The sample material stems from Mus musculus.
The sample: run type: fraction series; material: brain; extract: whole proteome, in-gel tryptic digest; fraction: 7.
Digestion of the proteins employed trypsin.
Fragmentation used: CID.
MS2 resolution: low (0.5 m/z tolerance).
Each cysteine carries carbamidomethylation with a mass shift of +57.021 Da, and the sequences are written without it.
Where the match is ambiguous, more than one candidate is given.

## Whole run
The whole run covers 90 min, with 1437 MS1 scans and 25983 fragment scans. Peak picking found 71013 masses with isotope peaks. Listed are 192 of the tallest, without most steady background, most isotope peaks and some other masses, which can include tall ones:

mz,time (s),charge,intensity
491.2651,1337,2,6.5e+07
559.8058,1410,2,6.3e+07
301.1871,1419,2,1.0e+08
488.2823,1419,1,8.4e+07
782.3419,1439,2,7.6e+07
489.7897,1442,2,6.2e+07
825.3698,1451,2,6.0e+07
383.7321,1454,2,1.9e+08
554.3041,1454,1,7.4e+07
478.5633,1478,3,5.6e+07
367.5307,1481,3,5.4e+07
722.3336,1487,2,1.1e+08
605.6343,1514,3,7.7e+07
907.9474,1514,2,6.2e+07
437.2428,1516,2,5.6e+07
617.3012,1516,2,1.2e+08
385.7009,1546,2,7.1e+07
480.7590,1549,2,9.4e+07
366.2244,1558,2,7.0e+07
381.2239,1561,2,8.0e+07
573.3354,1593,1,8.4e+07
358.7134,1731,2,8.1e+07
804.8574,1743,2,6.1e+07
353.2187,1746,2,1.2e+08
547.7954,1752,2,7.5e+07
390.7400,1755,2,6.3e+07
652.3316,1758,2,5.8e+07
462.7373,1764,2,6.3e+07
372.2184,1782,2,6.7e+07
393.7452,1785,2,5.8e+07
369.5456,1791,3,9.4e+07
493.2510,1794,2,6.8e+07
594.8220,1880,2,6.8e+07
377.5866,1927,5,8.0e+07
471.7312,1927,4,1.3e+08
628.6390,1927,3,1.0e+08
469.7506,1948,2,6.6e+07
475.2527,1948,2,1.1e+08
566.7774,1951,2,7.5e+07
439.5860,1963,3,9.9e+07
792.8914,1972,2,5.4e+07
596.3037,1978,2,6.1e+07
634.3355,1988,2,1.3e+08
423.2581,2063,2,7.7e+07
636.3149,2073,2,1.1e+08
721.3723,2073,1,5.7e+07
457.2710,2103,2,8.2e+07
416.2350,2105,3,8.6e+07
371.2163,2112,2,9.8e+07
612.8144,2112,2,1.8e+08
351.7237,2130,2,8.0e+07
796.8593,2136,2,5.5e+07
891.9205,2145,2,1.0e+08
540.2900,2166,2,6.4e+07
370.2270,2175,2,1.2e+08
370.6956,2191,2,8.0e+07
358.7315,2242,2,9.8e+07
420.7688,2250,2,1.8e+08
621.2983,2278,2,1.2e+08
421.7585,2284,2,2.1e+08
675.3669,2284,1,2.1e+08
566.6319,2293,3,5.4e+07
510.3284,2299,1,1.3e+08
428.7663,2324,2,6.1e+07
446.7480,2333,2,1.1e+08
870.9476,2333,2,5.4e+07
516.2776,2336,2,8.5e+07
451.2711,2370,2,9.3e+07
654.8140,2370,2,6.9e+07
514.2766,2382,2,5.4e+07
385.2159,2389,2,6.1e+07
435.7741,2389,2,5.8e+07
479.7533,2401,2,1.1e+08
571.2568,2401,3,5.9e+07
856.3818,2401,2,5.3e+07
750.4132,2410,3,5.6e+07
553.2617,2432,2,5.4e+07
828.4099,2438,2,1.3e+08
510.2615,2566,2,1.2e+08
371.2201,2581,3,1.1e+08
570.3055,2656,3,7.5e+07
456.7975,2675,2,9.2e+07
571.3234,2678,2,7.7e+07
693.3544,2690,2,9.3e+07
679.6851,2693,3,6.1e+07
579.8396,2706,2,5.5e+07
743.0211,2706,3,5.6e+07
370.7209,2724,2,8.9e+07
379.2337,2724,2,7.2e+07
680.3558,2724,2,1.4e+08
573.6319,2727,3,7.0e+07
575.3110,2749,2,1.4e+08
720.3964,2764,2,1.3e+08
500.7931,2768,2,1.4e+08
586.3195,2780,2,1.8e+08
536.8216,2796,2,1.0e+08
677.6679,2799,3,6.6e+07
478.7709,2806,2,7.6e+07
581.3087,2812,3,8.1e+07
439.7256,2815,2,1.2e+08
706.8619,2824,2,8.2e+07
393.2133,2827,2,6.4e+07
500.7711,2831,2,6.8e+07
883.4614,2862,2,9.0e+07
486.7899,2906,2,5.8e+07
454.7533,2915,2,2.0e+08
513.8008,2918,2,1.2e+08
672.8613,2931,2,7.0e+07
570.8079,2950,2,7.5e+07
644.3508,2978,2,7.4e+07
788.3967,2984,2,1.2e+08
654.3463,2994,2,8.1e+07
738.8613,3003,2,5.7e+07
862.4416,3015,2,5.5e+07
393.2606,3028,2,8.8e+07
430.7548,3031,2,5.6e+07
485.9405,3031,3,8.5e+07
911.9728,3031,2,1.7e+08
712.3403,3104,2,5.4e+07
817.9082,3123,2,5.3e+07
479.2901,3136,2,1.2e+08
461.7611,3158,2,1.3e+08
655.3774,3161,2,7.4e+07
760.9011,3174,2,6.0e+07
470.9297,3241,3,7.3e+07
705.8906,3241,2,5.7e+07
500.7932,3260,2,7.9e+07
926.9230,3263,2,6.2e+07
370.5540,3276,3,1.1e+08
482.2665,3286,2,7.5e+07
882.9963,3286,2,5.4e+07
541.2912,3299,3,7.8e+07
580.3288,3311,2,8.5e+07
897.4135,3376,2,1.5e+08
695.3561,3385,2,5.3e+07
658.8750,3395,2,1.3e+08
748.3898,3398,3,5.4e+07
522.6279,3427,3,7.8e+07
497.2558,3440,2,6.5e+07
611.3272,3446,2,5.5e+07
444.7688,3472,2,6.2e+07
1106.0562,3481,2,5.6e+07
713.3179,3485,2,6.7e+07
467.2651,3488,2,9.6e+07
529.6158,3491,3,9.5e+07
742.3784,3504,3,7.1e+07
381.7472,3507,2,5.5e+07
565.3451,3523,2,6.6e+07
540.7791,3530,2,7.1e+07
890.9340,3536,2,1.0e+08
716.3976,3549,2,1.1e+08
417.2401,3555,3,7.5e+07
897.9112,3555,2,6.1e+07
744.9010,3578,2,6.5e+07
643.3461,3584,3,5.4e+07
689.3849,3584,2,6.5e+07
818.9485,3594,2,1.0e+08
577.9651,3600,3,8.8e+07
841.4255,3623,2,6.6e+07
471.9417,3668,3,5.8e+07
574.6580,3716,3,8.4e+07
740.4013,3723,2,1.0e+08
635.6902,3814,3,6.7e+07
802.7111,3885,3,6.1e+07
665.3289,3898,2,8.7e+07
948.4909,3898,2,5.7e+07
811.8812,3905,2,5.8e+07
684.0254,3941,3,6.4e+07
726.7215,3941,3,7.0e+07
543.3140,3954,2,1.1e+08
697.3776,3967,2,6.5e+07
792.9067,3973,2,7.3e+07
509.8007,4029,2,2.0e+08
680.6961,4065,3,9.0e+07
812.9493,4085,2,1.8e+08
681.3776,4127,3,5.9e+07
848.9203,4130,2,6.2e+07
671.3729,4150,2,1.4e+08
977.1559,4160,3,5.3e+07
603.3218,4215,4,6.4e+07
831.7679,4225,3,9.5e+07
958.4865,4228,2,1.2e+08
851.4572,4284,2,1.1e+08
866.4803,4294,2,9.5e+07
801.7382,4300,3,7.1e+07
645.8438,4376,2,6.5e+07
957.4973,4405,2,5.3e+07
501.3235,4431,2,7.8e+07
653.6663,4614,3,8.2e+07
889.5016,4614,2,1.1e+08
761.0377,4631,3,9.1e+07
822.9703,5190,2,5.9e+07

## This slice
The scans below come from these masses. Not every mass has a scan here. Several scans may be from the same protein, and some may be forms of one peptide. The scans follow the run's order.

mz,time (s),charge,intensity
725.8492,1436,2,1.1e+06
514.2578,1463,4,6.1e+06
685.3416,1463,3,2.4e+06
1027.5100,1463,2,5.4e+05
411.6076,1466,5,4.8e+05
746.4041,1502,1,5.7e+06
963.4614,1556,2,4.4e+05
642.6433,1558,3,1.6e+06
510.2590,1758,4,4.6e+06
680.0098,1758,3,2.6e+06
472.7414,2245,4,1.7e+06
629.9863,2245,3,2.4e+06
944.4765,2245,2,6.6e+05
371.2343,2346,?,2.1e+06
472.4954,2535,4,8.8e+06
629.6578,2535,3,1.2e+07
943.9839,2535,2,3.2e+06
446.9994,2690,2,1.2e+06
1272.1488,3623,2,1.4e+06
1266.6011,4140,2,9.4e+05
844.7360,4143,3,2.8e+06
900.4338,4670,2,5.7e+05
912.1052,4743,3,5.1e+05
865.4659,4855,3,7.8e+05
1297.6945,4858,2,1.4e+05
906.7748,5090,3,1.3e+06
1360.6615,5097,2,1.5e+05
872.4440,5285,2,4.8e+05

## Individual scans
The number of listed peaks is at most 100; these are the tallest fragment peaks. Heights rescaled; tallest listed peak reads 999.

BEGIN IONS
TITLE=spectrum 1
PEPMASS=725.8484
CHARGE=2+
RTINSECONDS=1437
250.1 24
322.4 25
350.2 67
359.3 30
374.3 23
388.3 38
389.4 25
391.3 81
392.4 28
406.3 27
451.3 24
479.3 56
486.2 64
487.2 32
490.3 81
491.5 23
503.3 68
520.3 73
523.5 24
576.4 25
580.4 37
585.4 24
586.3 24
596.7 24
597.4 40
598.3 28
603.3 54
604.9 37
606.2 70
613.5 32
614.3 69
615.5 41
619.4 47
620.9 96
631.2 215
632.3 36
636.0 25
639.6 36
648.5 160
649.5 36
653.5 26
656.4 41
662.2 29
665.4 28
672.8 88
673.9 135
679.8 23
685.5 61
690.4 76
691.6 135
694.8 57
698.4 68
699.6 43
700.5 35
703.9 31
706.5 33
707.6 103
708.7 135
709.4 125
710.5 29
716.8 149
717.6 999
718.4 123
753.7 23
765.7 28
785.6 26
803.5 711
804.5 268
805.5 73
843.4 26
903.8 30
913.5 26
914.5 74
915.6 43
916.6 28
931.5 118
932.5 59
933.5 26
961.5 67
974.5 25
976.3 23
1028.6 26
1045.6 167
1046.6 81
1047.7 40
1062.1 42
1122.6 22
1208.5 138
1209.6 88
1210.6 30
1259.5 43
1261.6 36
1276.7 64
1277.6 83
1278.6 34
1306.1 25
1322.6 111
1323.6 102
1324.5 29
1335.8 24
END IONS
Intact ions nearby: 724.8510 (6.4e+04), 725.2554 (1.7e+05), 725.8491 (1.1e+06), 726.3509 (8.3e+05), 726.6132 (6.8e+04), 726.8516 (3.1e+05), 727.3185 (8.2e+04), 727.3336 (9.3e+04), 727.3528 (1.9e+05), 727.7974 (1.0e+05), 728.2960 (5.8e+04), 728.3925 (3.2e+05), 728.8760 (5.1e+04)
Marked peaks: 374.3 y_3-NH3 | 388.3 b_3-H2O | 391.3 y_3 | 392.4 y_3 isotope | 406.3 b_3 | 490.3 y_4 | 491.5 y_4 isotope | 503.3 b_4-NH3 | 520.3 b_4 | 619.4 y_5 | 631.2 b_5-NH3 | 632.3 b_5-NH3 isotope | 648.5 b_5 | 649.5 b_5 isotope | 706.5 y_6 | 716.8 precursor-H2O++ | 803.5 y_7 | 804.5 y_7 isotope | 913.5 y_8-H2O | 914.5 y_8-NH3 | 915.6 y_8-NH3 isotope | 931.5 y_8 | 932.5 y_8 isotope | 961.5 b_8 | 1028.6 y_9-NH3 | 1045.6 y_9 | 1046.6 y_9 isotope | 1208.5 y_10 | 1209.6 y_10 isotope | 1259.5 b_11-NH3 | 1276.7 b_11 | 1322.6 y_11 | 1323.6 y_11 isotope
Match: KNYNQPSEVTDR - 99%

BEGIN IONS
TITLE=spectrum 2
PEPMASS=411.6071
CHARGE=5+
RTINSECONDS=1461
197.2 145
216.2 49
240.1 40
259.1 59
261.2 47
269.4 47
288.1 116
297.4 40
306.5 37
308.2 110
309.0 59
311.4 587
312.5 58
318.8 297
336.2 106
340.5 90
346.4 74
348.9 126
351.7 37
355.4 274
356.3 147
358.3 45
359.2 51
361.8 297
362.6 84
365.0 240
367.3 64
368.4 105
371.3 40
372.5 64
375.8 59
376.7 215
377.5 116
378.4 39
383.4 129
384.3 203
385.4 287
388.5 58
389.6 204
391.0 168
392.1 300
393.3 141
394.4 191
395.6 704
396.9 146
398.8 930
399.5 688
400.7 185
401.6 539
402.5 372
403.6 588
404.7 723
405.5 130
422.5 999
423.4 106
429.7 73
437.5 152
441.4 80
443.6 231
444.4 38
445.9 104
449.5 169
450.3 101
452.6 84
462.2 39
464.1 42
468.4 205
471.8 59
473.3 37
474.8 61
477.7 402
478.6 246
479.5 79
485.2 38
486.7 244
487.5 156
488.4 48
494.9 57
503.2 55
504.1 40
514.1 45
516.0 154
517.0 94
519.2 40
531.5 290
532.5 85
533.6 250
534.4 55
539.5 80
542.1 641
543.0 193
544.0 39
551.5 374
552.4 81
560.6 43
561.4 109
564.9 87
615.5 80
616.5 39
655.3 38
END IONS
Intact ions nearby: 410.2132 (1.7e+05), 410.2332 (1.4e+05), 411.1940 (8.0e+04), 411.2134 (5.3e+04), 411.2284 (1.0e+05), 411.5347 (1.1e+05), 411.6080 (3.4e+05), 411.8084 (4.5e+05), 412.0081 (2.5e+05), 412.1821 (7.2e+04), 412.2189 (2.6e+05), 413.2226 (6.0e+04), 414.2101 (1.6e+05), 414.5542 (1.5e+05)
Marked peaks: 404.7 b_10+++ | 422.5 y_7++ | 477.7 b_8++ | 542.1 b_9++ | 551.5 y_9++
Match: KEPKPEPM[Oxidation]EEDLPENKK - 75%

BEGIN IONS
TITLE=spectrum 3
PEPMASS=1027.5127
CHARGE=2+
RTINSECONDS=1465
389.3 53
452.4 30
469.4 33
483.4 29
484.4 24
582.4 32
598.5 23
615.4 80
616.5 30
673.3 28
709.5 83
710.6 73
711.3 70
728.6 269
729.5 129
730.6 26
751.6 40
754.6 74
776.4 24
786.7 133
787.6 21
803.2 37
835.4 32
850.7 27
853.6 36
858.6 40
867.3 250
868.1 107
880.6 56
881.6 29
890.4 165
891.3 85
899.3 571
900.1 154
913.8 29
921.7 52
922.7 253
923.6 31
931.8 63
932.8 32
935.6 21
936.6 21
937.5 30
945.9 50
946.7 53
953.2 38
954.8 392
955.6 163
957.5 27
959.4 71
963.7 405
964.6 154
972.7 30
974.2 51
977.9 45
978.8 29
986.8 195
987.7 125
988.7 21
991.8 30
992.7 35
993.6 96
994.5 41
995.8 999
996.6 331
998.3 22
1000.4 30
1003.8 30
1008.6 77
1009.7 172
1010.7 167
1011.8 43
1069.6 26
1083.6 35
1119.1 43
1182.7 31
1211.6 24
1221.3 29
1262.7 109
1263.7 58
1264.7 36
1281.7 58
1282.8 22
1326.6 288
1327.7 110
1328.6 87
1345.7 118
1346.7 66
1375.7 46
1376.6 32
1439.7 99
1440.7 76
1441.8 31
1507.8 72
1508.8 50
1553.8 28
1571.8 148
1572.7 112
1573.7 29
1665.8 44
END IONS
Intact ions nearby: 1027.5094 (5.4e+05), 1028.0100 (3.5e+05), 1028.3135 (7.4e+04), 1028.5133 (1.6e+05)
Marked peaks: 389.3 y_3 | 483.4 b_4 | 615.4 y_5 | 616.5 y_5 isotope | 709.5 b_6 | 728.6 y_6 | 729.5 y_6 isotope | 786.7 y_13++ | 899.3 y_15++ | 935.6 b_8-H2O | 936.6 b_8-NH3 | 954.8 b_16++ or y_16-H2O++ | 963.7 y_16++ | 972.7 y_8 | 1083.6 y_9-H2O | 1211.6 b_10 | 1326.6 b_11 | 1327.7 b_11 isotope | 1345.7 y_11 | 1346.7 y_11 isotope | 1439.7 b_12 | 1440.7 b_12 isotope | 1553.8 y_13-H2O | 1571.8 y_13 | 1572.7 y_13 isotope | 1665.8 b_14
Match: KEPKPEPM[Oxidation]EEDLPENKK - 99%

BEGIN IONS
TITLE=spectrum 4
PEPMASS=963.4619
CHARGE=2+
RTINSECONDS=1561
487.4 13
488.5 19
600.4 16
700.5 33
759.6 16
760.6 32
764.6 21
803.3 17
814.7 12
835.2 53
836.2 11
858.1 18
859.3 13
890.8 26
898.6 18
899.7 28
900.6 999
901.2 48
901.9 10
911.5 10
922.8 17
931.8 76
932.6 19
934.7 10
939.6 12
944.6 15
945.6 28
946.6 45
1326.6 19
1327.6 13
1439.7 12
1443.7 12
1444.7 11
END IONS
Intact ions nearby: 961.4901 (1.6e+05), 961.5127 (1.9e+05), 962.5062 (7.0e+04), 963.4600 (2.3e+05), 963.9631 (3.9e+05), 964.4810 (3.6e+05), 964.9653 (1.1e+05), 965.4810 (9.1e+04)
Marked peaks: 835.2 y_14++ | 899.7 y_15++
Match: KEPKPEPM[Oxidation]EEDLPENK - 90%

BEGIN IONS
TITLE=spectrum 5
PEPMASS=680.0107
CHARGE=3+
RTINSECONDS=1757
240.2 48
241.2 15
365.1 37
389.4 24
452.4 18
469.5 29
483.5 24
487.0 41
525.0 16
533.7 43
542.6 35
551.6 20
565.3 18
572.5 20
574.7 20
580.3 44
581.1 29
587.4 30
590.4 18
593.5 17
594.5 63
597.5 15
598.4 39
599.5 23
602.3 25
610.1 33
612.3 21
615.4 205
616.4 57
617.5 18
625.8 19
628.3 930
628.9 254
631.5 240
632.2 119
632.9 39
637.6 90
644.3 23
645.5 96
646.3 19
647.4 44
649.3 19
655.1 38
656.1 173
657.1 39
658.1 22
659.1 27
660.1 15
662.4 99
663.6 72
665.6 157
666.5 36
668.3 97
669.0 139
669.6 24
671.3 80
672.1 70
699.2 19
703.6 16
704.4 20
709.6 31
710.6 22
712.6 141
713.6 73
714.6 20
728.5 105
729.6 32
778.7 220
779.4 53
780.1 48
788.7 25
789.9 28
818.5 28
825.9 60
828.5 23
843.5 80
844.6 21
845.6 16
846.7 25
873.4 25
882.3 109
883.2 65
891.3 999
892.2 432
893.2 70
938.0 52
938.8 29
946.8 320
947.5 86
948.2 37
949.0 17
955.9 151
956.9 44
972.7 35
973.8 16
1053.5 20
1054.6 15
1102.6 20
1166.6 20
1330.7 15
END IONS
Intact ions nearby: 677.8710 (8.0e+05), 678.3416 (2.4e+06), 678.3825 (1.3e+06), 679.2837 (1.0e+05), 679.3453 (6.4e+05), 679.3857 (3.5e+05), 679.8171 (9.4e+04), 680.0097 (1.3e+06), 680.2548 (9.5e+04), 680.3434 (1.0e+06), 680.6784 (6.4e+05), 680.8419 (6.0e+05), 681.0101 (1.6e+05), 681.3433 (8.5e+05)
Relative to scan 3, this peptide measures about 16.00 Da lighter. Recurring here: scan 3's b_4, b_6, y_3, y_5, y_6 and y_8. Shifted by that mass, divided by the ion's charge: scan 3's y_13++ to 778.7, y_15++ to 891.3, y_16++ to 955.9.
Marked peaks: 240.2 b_2-H2O | 389.4 y_3 | 483.5 b_4 | 580.3 b_5 | 615.4 y_5 | 616.4 y_5 isotope | 631.5 b_16+++ or y_16-H2O+++ | 637.6 y_16+++ | 656.1 b_11++ | 665.6 y_11++ | 709.6 b_6 | 712.6 b_12++ | 728.5 y_6 | 729.6 y_6 isotope | 778.7 y_13++ | 843.5 y_7 | 844.6 y_7 isotope | 882.3 b_15++ or y_15-H2O++ | 891.3 y_15++ | 946.8 b_16++ | 955.9 y_16++ | 972.7 y_8 | 973.8 y_8 isotope
Match: KEPKPEPMEEDLPENKK - 99%

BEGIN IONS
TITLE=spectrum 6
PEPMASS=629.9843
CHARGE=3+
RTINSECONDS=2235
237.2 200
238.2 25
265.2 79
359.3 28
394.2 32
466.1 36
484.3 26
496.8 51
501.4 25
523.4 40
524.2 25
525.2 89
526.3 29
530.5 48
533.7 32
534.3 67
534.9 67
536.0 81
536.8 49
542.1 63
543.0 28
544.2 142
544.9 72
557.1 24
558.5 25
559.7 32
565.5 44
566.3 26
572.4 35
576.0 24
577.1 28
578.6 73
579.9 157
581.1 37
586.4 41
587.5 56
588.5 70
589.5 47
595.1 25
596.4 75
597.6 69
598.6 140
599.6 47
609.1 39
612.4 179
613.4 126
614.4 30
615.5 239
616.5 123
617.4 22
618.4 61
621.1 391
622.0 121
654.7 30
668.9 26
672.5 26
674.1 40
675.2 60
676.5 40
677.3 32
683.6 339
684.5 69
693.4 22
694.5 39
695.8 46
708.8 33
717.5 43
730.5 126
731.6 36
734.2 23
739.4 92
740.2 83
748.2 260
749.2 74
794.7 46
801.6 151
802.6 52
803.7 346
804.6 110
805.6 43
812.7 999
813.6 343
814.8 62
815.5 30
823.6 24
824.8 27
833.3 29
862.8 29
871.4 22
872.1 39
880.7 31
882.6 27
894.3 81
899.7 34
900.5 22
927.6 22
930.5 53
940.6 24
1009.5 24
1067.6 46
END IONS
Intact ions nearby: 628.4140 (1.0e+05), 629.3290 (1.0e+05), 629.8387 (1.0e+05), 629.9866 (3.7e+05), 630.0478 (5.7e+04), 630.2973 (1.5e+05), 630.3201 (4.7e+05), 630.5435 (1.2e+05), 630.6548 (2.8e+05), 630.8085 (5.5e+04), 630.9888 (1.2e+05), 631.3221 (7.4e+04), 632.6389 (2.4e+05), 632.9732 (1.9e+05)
Marked peaks: 237.2 a_2 | 265.2 b_2 | 394.2 b_3 | 523.4 b_4 | 525.2 y_9-H2O++ | 579.9 b_10++ | 598.6 y_10++ | 615.5 y_5 | 616.5 y_5 isotope | 683.6 y_12++ | 693.4 b_6 | 730.5 y_6 | 731.6 y_6 isotope | 748.2 y_13++ | 801.6 y_7 | 802.6 y_7 isotope | 803.7 y_14-H2O++ | 812.7 y_14++ | 894.3 y_15++ | 930.5 y_8 | 1067.6 y_9
Match: TYEEGLKHEAN[Deamidated]NLQLK - 60% or TYEEGLKHEANN[Deamidated]LQLK - 35%

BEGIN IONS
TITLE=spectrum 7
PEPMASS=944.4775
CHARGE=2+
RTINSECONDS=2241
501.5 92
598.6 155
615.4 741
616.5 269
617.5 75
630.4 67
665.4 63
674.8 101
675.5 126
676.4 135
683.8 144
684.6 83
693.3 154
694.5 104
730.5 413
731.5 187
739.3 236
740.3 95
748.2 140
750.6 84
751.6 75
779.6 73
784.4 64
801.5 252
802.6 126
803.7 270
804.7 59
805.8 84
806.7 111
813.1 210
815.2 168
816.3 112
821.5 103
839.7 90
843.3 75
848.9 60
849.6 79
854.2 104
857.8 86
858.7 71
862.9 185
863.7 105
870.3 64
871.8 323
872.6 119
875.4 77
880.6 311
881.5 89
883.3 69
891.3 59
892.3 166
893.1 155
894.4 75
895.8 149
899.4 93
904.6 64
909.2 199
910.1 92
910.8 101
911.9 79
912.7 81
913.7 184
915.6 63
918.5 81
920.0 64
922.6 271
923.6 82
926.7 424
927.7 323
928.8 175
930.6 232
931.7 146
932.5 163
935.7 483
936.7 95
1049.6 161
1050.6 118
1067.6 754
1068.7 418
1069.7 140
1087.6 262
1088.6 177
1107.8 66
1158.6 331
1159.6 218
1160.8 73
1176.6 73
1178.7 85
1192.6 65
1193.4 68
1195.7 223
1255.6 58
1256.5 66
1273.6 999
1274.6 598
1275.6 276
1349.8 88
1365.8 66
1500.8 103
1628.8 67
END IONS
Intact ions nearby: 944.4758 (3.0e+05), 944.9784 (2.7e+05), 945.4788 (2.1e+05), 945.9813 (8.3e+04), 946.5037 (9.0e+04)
Marked peaks: 501.5 y_4 | 598.6 y_10++ | 615.4 y_5 | 616.5 y_5 isotope | 665.4 a_6 | 693.3 b_6 | 730.5 y_6 | 731.5 y_6 isotope | 748.2 y_13++ | 784.4 y_7-NH3 | 801.5 y_7 | 802.6 y_7 isotope | 821.5 b_7 | 871.8 b_15++ | 930.6 y_8 | 931.7 y_8 isotope | 935.7 precursor-H2O++ | 1049.6 y_9-H2O | 1050.6 y_9-H2O isotope | 1067.6 y_9 | 1068.7 y_9 isotope | 1087.6 b_9 | 1088.6 b_9 isotope | 1158.6 b_10 | 1159.6 b_10 isotope | 1178.7 y_10-NH3 | 1195.7 y_10 | 1255.6 b_11-H2O | 1256.5 b_11-NH3 | 1273.6 b_11 | 1274.6 b_11 isotope | 1365.8 y_12 | 1500.8 b_13 | 1628.8 b_14
Match: TYEEGLKHEAN[Deamidated]NLQLK - 98%

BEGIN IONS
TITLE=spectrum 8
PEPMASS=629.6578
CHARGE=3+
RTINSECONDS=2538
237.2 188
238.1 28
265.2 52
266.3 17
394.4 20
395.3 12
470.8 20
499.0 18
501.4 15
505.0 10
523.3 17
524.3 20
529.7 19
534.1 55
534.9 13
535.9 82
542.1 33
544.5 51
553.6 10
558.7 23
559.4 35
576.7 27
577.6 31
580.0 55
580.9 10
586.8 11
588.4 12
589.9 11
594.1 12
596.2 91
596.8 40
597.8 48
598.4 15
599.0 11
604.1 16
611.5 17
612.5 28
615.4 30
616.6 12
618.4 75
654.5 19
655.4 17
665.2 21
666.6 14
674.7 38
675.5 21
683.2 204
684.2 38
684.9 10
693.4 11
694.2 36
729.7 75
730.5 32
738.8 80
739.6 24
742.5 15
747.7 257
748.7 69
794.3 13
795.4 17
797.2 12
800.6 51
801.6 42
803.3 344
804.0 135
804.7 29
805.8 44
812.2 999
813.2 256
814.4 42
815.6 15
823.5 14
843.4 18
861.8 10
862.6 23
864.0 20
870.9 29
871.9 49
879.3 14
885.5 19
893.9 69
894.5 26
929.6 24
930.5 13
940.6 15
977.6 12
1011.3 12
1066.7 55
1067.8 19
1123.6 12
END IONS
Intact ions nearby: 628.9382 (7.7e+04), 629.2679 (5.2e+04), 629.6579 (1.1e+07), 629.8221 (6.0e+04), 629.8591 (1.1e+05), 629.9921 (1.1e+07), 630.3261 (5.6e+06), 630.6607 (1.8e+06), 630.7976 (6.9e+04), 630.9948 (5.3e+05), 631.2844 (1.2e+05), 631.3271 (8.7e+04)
Marked peaks: 237.2 a_2 | 265.2 b_2 | 534.1 y_9++ | 544.5 b_9++ | 580.0 b_10++ | 596.2 y_15+++ | 615.4 y_5 | 616.6 y_5 isotope | 683.2 y_12++ | 729.7 y_6 | 730.5 y_6 isotope | 747.7 y_13++ | 800.6 y_7 | 803.3 y_14-H2O++ or b_7-H2O | 812.2 y_14++ | 893.9 y_15++ | 929.6 y_8 | 930.5 y_8 isotope | 1066.7 y_9 | 1067.8 y_9 isotope
Match: TYEEGLKHEANNLQLK - 99%

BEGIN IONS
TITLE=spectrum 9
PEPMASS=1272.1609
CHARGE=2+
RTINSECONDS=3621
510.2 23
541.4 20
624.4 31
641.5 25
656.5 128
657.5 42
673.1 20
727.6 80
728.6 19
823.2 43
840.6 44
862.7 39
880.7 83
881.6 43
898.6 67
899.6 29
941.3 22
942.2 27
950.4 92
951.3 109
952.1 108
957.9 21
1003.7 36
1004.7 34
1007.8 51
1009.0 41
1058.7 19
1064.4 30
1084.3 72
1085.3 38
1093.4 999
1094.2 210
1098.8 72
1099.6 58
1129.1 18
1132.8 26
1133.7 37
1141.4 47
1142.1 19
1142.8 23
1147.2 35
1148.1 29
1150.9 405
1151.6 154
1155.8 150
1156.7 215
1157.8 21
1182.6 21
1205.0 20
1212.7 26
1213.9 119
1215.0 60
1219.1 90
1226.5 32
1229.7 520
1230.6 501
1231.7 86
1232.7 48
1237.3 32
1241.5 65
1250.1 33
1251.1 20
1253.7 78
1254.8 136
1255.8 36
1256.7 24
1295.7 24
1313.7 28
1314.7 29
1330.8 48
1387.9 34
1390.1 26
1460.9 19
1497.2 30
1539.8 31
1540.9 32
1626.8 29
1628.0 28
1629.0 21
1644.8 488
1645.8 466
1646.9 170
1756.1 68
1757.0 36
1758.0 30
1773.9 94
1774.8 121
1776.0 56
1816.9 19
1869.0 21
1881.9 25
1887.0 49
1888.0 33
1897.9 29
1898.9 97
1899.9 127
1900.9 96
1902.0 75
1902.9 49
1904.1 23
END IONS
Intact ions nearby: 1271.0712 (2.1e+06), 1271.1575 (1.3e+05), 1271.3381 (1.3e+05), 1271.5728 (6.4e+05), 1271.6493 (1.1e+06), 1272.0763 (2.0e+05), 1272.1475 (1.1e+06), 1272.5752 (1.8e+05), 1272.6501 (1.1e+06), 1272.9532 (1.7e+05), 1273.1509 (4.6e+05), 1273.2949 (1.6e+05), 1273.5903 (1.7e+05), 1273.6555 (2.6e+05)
Marked peaks: 510.2 b_5-H2O | 541.4 y_5-H2O | 624.4 b_6-NH3 | 641.5 b_6 | 656.5 y_6 | 657.5 y_6 isotope | 727.6 y_7 | 728.6 y_7 isotope | 840.6 y_8 | 880.7 b_8-H2O | 898.6 b_8 | 899.6 b_8 isotope | 951.3 y_17++ | 1003.7 y_9 | 1093.4 y_20++ | 1132.8 y_10 | 1150.9 y_21++ | 1155.8 b_10 | 1229.7 y_11 | 1230.6 y_11 isotope | 1295.7 b_12-H2O | 1330.8 y_12 | 1387.9 y_13 | 1539.8 b_14 | 1540.9 b_14 isotope | 1626.8 y_15-H2O | 1628.0 y_15-H2O isotope | 1644.8 y_15 | 1645.8 y_15 isotope | 1773.9 y_16 | 1774.8 y_16 isotope | 1869.0 b_17-H2O | 1887.0 b_17 | 1888.0 b_17 isotope
Match: LEN[Deamidated]GLIKEPCGTPEYLAPEVVGR picked at isotope +1 - 90%

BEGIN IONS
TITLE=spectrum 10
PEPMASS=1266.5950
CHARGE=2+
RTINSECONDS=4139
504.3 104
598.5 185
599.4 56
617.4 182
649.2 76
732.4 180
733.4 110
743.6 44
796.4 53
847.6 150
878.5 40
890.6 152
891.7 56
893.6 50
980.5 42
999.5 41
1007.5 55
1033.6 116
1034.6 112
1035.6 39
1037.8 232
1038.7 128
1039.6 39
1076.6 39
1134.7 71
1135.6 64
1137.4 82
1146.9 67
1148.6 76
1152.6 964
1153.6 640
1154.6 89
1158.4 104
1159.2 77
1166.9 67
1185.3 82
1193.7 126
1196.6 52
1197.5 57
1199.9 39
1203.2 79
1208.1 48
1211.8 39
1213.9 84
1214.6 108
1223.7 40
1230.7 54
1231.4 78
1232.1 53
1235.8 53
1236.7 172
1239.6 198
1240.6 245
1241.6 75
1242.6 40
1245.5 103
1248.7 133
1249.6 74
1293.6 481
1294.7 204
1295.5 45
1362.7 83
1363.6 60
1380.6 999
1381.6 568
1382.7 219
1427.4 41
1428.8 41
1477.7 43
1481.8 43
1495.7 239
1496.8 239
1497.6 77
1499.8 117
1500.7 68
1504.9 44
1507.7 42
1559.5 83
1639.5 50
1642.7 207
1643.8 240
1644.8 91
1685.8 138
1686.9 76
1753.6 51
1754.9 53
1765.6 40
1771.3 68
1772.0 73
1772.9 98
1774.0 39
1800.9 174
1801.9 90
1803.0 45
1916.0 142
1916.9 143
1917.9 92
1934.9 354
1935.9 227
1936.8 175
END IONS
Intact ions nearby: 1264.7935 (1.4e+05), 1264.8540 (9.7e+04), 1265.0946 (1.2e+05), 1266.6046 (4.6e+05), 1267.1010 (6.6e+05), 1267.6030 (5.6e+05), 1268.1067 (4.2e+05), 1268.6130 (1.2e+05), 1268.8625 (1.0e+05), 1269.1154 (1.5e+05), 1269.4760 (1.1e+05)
Marked peaks: 504.3 y_5 | 598.5 b_6 | 617.4 y_6 | 732.4 y_7 | 733.4 y_7 isotope | 743.6 b_7-H2O | 847.6 y_8 | 890.6 b_8 | 891.7 b_8 isotope | 1033.6 y_9 | 1134.7 b_10-H2O | 1152.6 b_10 | 1153.6 b_10 isotope | 1193.7 b_21++ or y_21-H2O++ | 1196.6 y_10 | 1239.6 b_11 | 1293.6 y_11 | 1294.7 y_11 isotope | 1362.7 y_12-H2O | 1380.6 y_12 | 1381.6 y_12 isotope | 1477.7 y_13-H2O | 1481.8 b_13-H2O | 1495.7 y_13 | 1496.8 y_13 isotope | 1499.8 b_13 | 1500.7 b_13 isotope | 1642.7 y_14 | 1643.8 y_14 isotope | 1685.8 b_14 | 1686.9 b_14 isotope | 1772.9 a_15 | 1800.9 b_15 | 1801.9 b_15 isotope | 1934.9 y_16 | 1935.9 y_16 isotope
Match: KILAGDYEFDSPYWDDISQAAK - 99%

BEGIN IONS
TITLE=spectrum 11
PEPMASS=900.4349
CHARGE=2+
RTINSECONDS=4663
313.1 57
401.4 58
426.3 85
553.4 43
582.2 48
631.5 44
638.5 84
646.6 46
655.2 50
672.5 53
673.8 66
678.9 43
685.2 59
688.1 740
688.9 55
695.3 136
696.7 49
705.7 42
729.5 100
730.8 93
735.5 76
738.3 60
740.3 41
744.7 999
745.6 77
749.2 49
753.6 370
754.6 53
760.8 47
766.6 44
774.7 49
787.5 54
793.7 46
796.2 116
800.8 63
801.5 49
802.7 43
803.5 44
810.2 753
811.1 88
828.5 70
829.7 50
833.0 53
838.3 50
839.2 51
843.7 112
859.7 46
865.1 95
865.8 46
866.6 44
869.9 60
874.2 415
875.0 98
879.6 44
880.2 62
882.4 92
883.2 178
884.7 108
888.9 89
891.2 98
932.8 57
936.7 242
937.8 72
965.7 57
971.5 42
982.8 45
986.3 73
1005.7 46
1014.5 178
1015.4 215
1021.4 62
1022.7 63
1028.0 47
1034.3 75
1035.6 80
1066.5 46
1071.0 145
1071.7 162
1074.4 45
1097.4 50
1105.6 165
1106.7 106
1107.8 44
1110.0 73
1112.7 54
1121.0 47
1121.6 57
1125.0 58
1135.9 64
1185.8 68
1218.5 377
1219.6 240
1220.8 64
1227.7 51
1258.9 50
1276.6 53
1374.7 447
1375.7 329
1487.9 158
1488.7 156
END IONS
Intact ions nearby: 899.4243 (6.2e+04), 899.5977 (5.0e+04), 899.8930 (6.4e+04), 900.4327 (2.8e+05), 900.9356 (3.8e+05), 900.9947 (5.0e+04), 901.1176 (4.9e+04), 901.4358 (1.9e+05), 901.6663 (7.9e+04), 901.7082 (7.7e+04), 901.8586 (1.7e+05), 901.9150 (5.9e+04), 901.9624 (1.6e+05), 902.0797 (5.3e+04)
Marked peaks: 313.1 y_2 | 426.3 y_3 | 582.2 y_5 | 638.5 b_11++ | 688.1 b_6 or b_12++ | 695.3 y_6 | 744.7 b_13++ | 810.2 b_14++ or y_14-H2O++ | 1105.6 b_9 | 1106.7 b_9 isotope | 1112.7 y_9 | 1218.5 b_10 | 1219.6 b_10 isotope | 1227.7 y_10 | 1374.7 b_12 | 1375.7 b_12 isotope | 1487.9 b_13 | 1488.7 b_13 isotope
Match: YGRPVDCWAIGVIMY - 99%

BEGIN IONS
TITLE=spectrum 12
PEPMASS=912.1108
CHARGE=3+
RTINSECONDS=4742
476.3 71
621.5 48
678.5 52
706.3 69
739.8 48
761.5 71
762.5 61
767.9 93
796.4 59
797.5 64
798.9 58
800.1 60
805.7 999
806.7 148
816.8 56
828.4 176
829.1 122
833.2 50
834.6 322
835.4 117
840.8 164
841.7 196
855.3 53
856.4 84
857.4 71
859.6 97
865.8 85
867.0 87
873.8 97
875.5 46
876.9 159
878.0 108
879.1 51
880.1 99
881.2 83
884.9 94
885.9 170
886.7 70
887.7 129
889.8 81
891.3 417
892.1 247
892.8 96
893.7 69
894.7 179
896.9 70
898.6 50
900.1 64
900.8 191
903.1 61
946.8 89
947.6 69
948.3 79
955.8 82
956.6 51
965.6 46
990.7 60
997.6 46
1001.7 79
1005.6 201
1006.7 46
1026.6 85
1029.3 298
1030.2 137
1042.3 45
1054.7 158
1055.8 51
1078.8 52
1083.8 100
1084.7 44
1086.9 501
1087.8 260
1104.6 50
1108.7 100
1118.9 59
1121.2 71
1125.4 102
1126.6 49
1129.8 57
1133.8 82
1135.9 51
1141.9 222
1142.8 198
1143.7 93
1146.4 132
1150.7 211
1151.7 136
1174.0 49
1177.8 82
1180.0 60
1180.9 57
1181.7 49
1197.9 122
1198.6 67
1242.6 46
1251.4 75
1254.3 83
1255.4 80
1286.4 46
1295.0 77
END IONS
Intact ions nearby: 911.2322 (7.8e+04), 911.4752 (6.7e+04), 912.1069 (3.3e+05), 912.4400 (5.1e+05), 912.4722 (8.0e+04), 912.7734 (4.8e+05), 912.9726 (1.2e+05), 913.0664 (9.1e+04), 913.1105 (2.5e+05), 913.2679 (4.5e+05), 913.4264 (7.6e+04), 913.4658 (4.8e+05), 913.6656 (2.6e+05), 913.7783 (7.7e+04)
Marked peaks: 476.3 y_4 | 678.5 b_6 | 706.3 y_6 | 805.7 y_14++ | 865.8 b_16++ | 891.3 y_16++ | 955.8 y_17++ | 1005.6 y_8 | 1006.7 y_8 isotope | 1029.3 y_18++ | 1086.9 y_19++ | 1104.6 y_9 | 1125.4 b_10 | 1126.6 b_10 isotope | 1150.7 y_20++ | 1177.8 b_21-H2O++
Match: FSSLQDM[Oxidation]QTAPSLAHVLWDDLSEK - 90%

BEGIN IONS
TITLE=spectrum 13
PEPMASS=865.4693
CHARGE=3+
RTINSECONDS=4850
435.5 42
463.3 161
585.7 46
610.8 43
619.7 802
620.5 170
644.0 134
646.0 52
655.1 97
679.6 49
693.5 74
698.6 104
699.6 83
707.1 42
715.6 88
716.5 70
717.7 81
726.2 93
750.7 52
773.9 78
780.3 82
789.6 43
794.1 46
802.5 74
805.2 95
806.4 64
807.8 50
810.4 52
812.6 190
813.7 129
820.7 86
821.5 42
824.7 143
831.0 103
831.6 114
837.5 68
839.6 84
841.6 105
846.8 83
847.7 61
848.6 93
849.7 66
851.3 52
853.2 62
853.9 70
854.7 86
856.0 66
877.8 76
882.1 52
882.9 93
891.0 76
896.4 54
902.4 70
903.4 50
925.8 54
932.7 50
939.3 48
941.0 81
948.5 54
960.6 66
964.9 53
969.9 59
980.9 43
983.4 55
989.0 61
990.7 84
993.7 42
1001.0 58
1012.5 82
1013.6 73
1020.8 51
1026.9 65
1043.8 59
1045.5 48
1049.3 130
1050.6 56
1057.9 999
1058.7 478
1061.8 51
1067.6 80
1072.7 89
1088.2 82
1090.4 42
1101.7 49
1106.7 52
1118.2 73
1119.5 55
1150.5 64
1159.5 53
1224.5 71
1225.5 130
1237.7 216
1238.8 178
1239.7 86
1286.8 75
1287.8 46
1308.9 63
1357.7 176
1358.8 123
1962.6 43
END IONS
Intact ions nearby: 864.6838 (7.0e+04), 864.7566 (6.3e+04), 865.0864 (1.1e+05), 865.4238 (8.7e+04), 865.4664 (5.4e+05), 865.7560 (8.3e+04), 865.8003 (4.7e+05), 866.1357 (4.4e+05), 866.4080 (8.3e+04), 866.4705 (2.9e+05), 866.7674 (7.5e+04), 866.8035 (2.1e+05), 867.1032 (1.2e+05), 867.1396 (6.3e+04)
Marked peaks: 463.3 b_5-H2O or y_8++ | 619.7 y_11++ | 644.0 b_13++ | 655.1 y_12++ | 679.6 b_14++ | 698.6 y_6 | 812.6 y_7 | 813.7 y_7 isotope | 831.6 b_9 | 882.9 y_16++ or b_18-H2O++ | 925.8 y_8 | 1057.9 y_20++ | 1072.7 b_11 | 1237.7 y_11 | 1238.8 y_11 isotope | 1286.8 b_13 | 1287.8 b_13 isotope | 1308.9 y_12 | 1357.7 b_14 | 1358.8 b_14 isotope
Match: [Gln->pyro-Glu]-QQGPSPPGVQLDVAPQSLNPEVLLK - 90%

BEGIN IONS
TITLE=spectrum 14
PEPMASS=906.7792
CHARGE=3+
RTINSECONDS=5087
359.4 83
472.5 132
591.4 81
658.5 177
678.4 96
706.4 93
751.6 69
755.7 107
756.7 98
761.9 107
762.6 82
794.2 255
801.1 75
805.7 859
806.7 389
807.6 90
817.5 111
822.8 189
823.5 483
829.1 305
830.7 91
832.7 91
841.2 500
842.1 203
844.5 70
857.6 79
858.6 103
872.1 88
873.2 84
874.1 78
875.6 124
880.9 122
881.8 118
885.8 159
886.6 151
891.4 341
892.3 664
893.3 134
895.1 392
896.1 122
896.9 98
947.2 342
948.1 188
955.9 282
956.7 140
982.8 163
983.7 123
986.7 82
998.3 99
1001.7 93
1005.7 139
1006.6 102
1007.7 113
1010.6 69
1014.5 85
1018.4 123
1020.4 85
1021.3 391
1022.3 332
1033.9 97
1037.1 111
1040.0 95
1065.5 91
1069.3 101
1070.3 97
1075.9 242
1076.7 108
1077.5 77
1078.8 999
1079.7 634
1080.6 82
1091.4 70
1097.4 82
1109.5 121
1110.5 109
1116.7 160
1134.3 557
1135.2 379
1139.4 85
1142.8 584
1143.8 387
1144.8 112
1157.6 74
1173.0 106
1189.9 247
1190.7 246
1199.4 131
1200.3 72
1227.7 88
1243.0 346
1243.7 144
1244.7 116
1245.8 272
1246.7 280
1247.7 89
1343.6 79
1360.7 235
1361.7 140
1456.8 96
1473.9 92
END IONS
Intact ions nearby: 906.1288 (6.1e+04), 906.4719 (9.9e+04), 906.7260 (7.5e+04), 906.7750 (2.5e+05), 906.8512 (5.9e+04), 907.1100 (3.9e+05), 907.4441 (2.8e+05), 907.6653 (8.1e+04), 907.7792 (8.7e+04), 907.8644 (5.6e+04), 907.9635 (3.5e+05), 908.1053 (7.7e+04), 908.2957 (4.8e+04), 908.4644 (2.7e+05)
Relative to scan 12, this peptide measures about 15.99 Da lighter. Shared peaks include that scan's b_6, y_6, y_14++ and y_16++. Moved by the same mass, divided by the ion's charge: that scan's b_10 to 1109.5, b_16++ to 857.6, y_18++ to 1021.3, y_19++ to 1078.8, y_20++ to 1142.8.
Marked peaks: 591.4 y_5 | 678.4 b_6 | 706.4 y_6 | 805.7 y_14++ | 829.1 y_22+++ | 841.2 y_15++ | 857.6 b_16++ | 891.4 y_16++ | 892.3 y_7 | 893.3 y_7 isotope | 1021.3 y_18++ | 1078.8 y_19++ | 1091.4 b_10-H2O | 1109.5 b_10 | 1142.8 y_20++ | 1199.4 y_21++ | 1243.0 y_22++
Match: FSSLQDMQTAPSLAHVLWDDLSEK - 90%

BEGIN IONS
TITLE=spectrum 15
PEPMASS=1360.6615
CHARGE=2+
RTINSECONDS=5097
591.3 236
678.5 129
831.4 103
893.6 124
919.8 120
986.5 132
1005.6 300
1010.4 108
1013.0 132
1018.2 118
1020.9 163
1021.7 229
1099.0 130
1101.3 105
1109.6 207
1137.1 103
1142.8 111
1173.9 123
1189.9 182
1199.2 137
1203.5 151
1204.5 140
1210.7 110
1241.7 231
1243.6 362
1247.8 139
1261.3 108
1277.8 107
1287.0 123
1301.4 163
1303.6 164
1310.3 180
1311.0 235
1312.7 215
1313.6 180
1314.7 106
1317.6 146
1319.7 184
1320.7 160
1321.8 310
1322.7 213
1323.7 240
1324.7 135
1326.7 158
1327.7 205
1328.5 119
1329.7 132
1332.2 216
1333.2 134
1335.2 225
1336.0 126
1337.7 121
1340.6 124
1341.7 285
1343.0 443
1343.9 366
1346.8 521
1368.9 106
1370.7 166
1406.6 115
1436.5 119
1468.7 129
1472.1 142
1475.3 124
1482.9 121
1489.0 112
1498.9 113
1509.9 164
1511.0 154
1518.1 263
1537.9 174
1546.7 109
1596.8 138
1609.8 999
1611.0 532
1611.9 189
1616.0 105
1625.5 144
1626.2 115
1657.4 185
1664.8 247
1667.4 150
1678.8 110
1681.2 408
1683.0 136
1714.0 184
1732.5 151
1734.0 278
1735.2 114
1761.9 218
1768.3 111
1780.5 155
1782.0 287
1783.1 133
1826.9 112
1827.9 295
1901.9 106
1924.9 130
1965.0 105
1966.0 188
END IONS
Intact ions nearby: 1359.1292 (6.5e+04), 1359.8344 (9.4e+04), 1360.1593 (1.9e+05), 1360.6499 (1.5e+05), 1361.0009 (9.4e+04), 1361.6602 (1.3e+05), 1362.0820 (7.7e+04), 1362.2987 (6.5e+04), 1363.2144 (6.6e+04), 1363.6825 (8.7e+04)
Marked peaks: 591.3 y_5 | 678.5 b_6 | 1005.6 y_8 | 1010.4 a_9 | 1109.6 b_10 | 1142.8 y_20++ | 1199.2 y_21++ | 1241.7 y_10 | 1312.7 y_11 | 1313.6 y_11 isotope | 1406.6 b_13 | 1596.8 b_15-H2O | 1609.8 y_14 | 1611.0 y_14 isotope | 1681.2 y_15 | 1714.0 b_16 | 1782.0 y_16 | 1783.1 y_16 isotope | 1826.9 b_17
Match: FSSLQDMQTAPSLAHVLWDDLSEK picked at isotope +2 - 99%

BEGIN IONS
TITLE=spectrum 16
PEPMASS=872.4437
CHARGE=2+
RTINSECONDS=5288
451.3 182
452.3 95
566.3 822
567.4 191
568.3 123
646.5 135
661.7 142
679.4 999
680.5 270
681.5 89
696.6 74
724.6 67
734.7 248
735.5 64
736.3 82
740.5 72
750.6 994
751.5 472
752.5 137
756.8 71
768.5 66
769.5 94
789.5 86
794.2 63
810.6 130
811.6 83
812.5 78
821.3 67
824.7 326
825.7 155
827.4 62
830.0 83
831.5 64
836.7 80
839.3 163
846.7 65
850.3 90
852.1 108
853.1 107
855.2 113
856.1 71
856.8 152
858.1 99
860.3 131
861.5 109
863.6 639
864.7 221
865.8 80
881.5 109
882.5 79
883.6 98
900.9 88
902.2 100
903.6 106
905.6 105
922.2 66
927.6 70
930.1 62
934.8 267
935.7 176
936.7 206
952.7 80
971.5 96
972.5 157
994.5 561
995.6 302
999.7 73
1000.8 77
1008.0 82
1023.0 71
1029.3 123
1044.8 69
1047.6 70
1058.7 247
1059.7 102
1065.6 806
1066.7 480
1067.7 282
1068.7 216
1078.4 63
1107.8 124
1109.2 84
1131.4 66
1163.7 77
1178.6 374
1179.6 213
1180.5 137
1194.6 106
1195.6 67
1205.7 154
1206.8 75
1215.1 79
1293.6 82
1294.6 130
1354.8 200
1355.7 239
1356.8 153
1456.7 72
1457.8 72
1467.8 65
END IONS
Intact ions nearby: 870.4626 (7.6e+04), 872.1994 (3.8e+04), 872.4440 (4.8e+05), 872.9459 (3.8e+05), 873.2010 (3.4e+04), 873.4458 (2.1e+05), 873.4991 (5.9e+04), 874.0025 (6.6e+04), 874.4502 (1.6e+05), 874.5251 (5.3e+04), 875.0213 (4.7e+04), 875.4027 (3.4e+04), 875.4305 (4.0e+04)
Marked peaks: 451.3 y_3 | 566.3 y_4 | 567.4 y_4 isotope | 679.4 y_5 or b_5 | 750.6 y_6 | 751.5 y_6 isotope | 881.5 b_7 | 882.5 b_7 isotope | 994.5 b_8 | 995.6 b_8 isotope | 1065.6 y_9 | 1066.7 y_9 isotope | 1178.6 b_10 | 1179.6 b_10 isotope | 1194.6 y_10 | 1195.6 y_10 isotope | 1293.6 b_11 | 1354.8 y_11 | 1456.7 b_12 | 1457.8 b_12 isotope | 1467.8 y_12
Match: LYICEMALALDYLR - 99%

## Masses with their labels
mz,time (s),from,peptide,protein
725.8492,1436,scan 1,KNYNQPSEVTDR,Camkv
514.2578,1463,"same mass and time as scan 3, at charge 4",KEPKPEPM[Oxidation]EEDLPENKK,Stip1
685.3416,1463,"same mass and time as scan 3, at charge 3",KEPKPEPM[Oxidation]EEDLPENKK,Stip1
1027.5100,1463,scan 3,KEPKPEPM[Oxidation]EEDLPENKK,Stip1
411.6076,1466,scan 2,KEPKPEPM[Oxidation]EEDLPENKK (uncertain),"Stip1, if the peptide is right"
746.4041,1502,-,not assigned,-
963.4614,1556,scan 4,KEPKPEPM[Oxidation]EEDLPENK,Stip1
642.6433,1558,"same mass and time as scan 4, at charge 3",KEPKPEPM[Oxidation]EEDLPENK,Stip1
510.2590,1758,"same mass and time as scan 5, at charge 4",KEPKPEPMEEDLPENKK,Stip1
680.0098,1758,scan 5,KEPKPEPMEEDLPENKK,Stip1
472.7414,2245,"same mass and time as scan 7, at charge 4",TYEEGLKHEAN[Deamidated]NLQLK,Stip1
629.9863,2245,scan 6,TYEEGLKHEAN[Deamidated]NLQLK (site uncertain),Stip1
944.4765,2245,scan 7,TYEEGLKHEAN[Deamidated]NLQLK,Stip1
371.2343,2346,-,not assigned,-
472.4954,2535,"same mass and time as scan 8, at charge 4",TYEEGLKHEANNLQLK,Stip1
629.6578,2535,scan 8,TYEEGLKHEANNLQLK,Stip1
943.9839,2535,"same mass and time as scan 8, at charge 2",TYEEGLKHEANNLQLK,Stip1
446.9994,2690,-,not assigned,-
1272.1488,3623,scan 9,LEN[Deamidated]GLIKEPCGTPEYLAPEVVGR picked at isotope +1,Camkv
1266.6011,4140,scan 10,KILAGDYEFDSPYWDDISQAAK,Camkv
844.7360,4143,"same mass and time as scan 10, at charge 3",KILAGDYEFDSPYWDDISQAAK,Camkv
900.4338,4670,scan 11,YGRPVDCWAIGVIMY,Camkv
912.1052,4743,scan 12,FSSLQDM[Oxidation]QTAPSLAHVLWDDLSEK,Stk32c
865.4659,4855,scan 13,[Gln->pyro-Glu]-QQGPSPPGVQLDVAPQSLNPEVLLK,Bcl2l13
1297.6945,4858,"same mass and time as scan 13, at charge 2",[Gln->pyro-Glu]-QQGPSPPGVQLDVAPQSLNPEVLLK,Bcl2l13
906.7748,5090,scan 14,FSSLQDMQTAPSLAHVLWDDLSEK,Stk32c
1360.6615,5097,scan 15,FSSLQDMQTAPSLAHVLWDDLSEK picked at isotope +2,Stk32c
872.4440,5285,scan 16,LYICEMALALDYLR,Stk32c

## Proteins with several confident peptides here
- Scans 1, 9, 10 and 11: 4 peptides of CaM kinase-like vesicle-associated protein (Camkv, Q3UHL1). These scans cover residues 12-23, 172-194, 197-211 and 239-260 of its 512 residues.
- Scans 3, 4, 5, 6, 7 and 8: 3 peptides of Stress-induced-phosphoprotein 1 (Stip1, Q60864). These scans cover residues 94-109 and 207-223 of its 543 residues. Scan 2 may belong here too.
- Scans 12, 14, 15 and 16: 2 peptides of Serine/threonine-protein kinase 32C (Stk32c, Q8QZV4). These scans cover residues 196-209 and 342-365 of its 488 residues.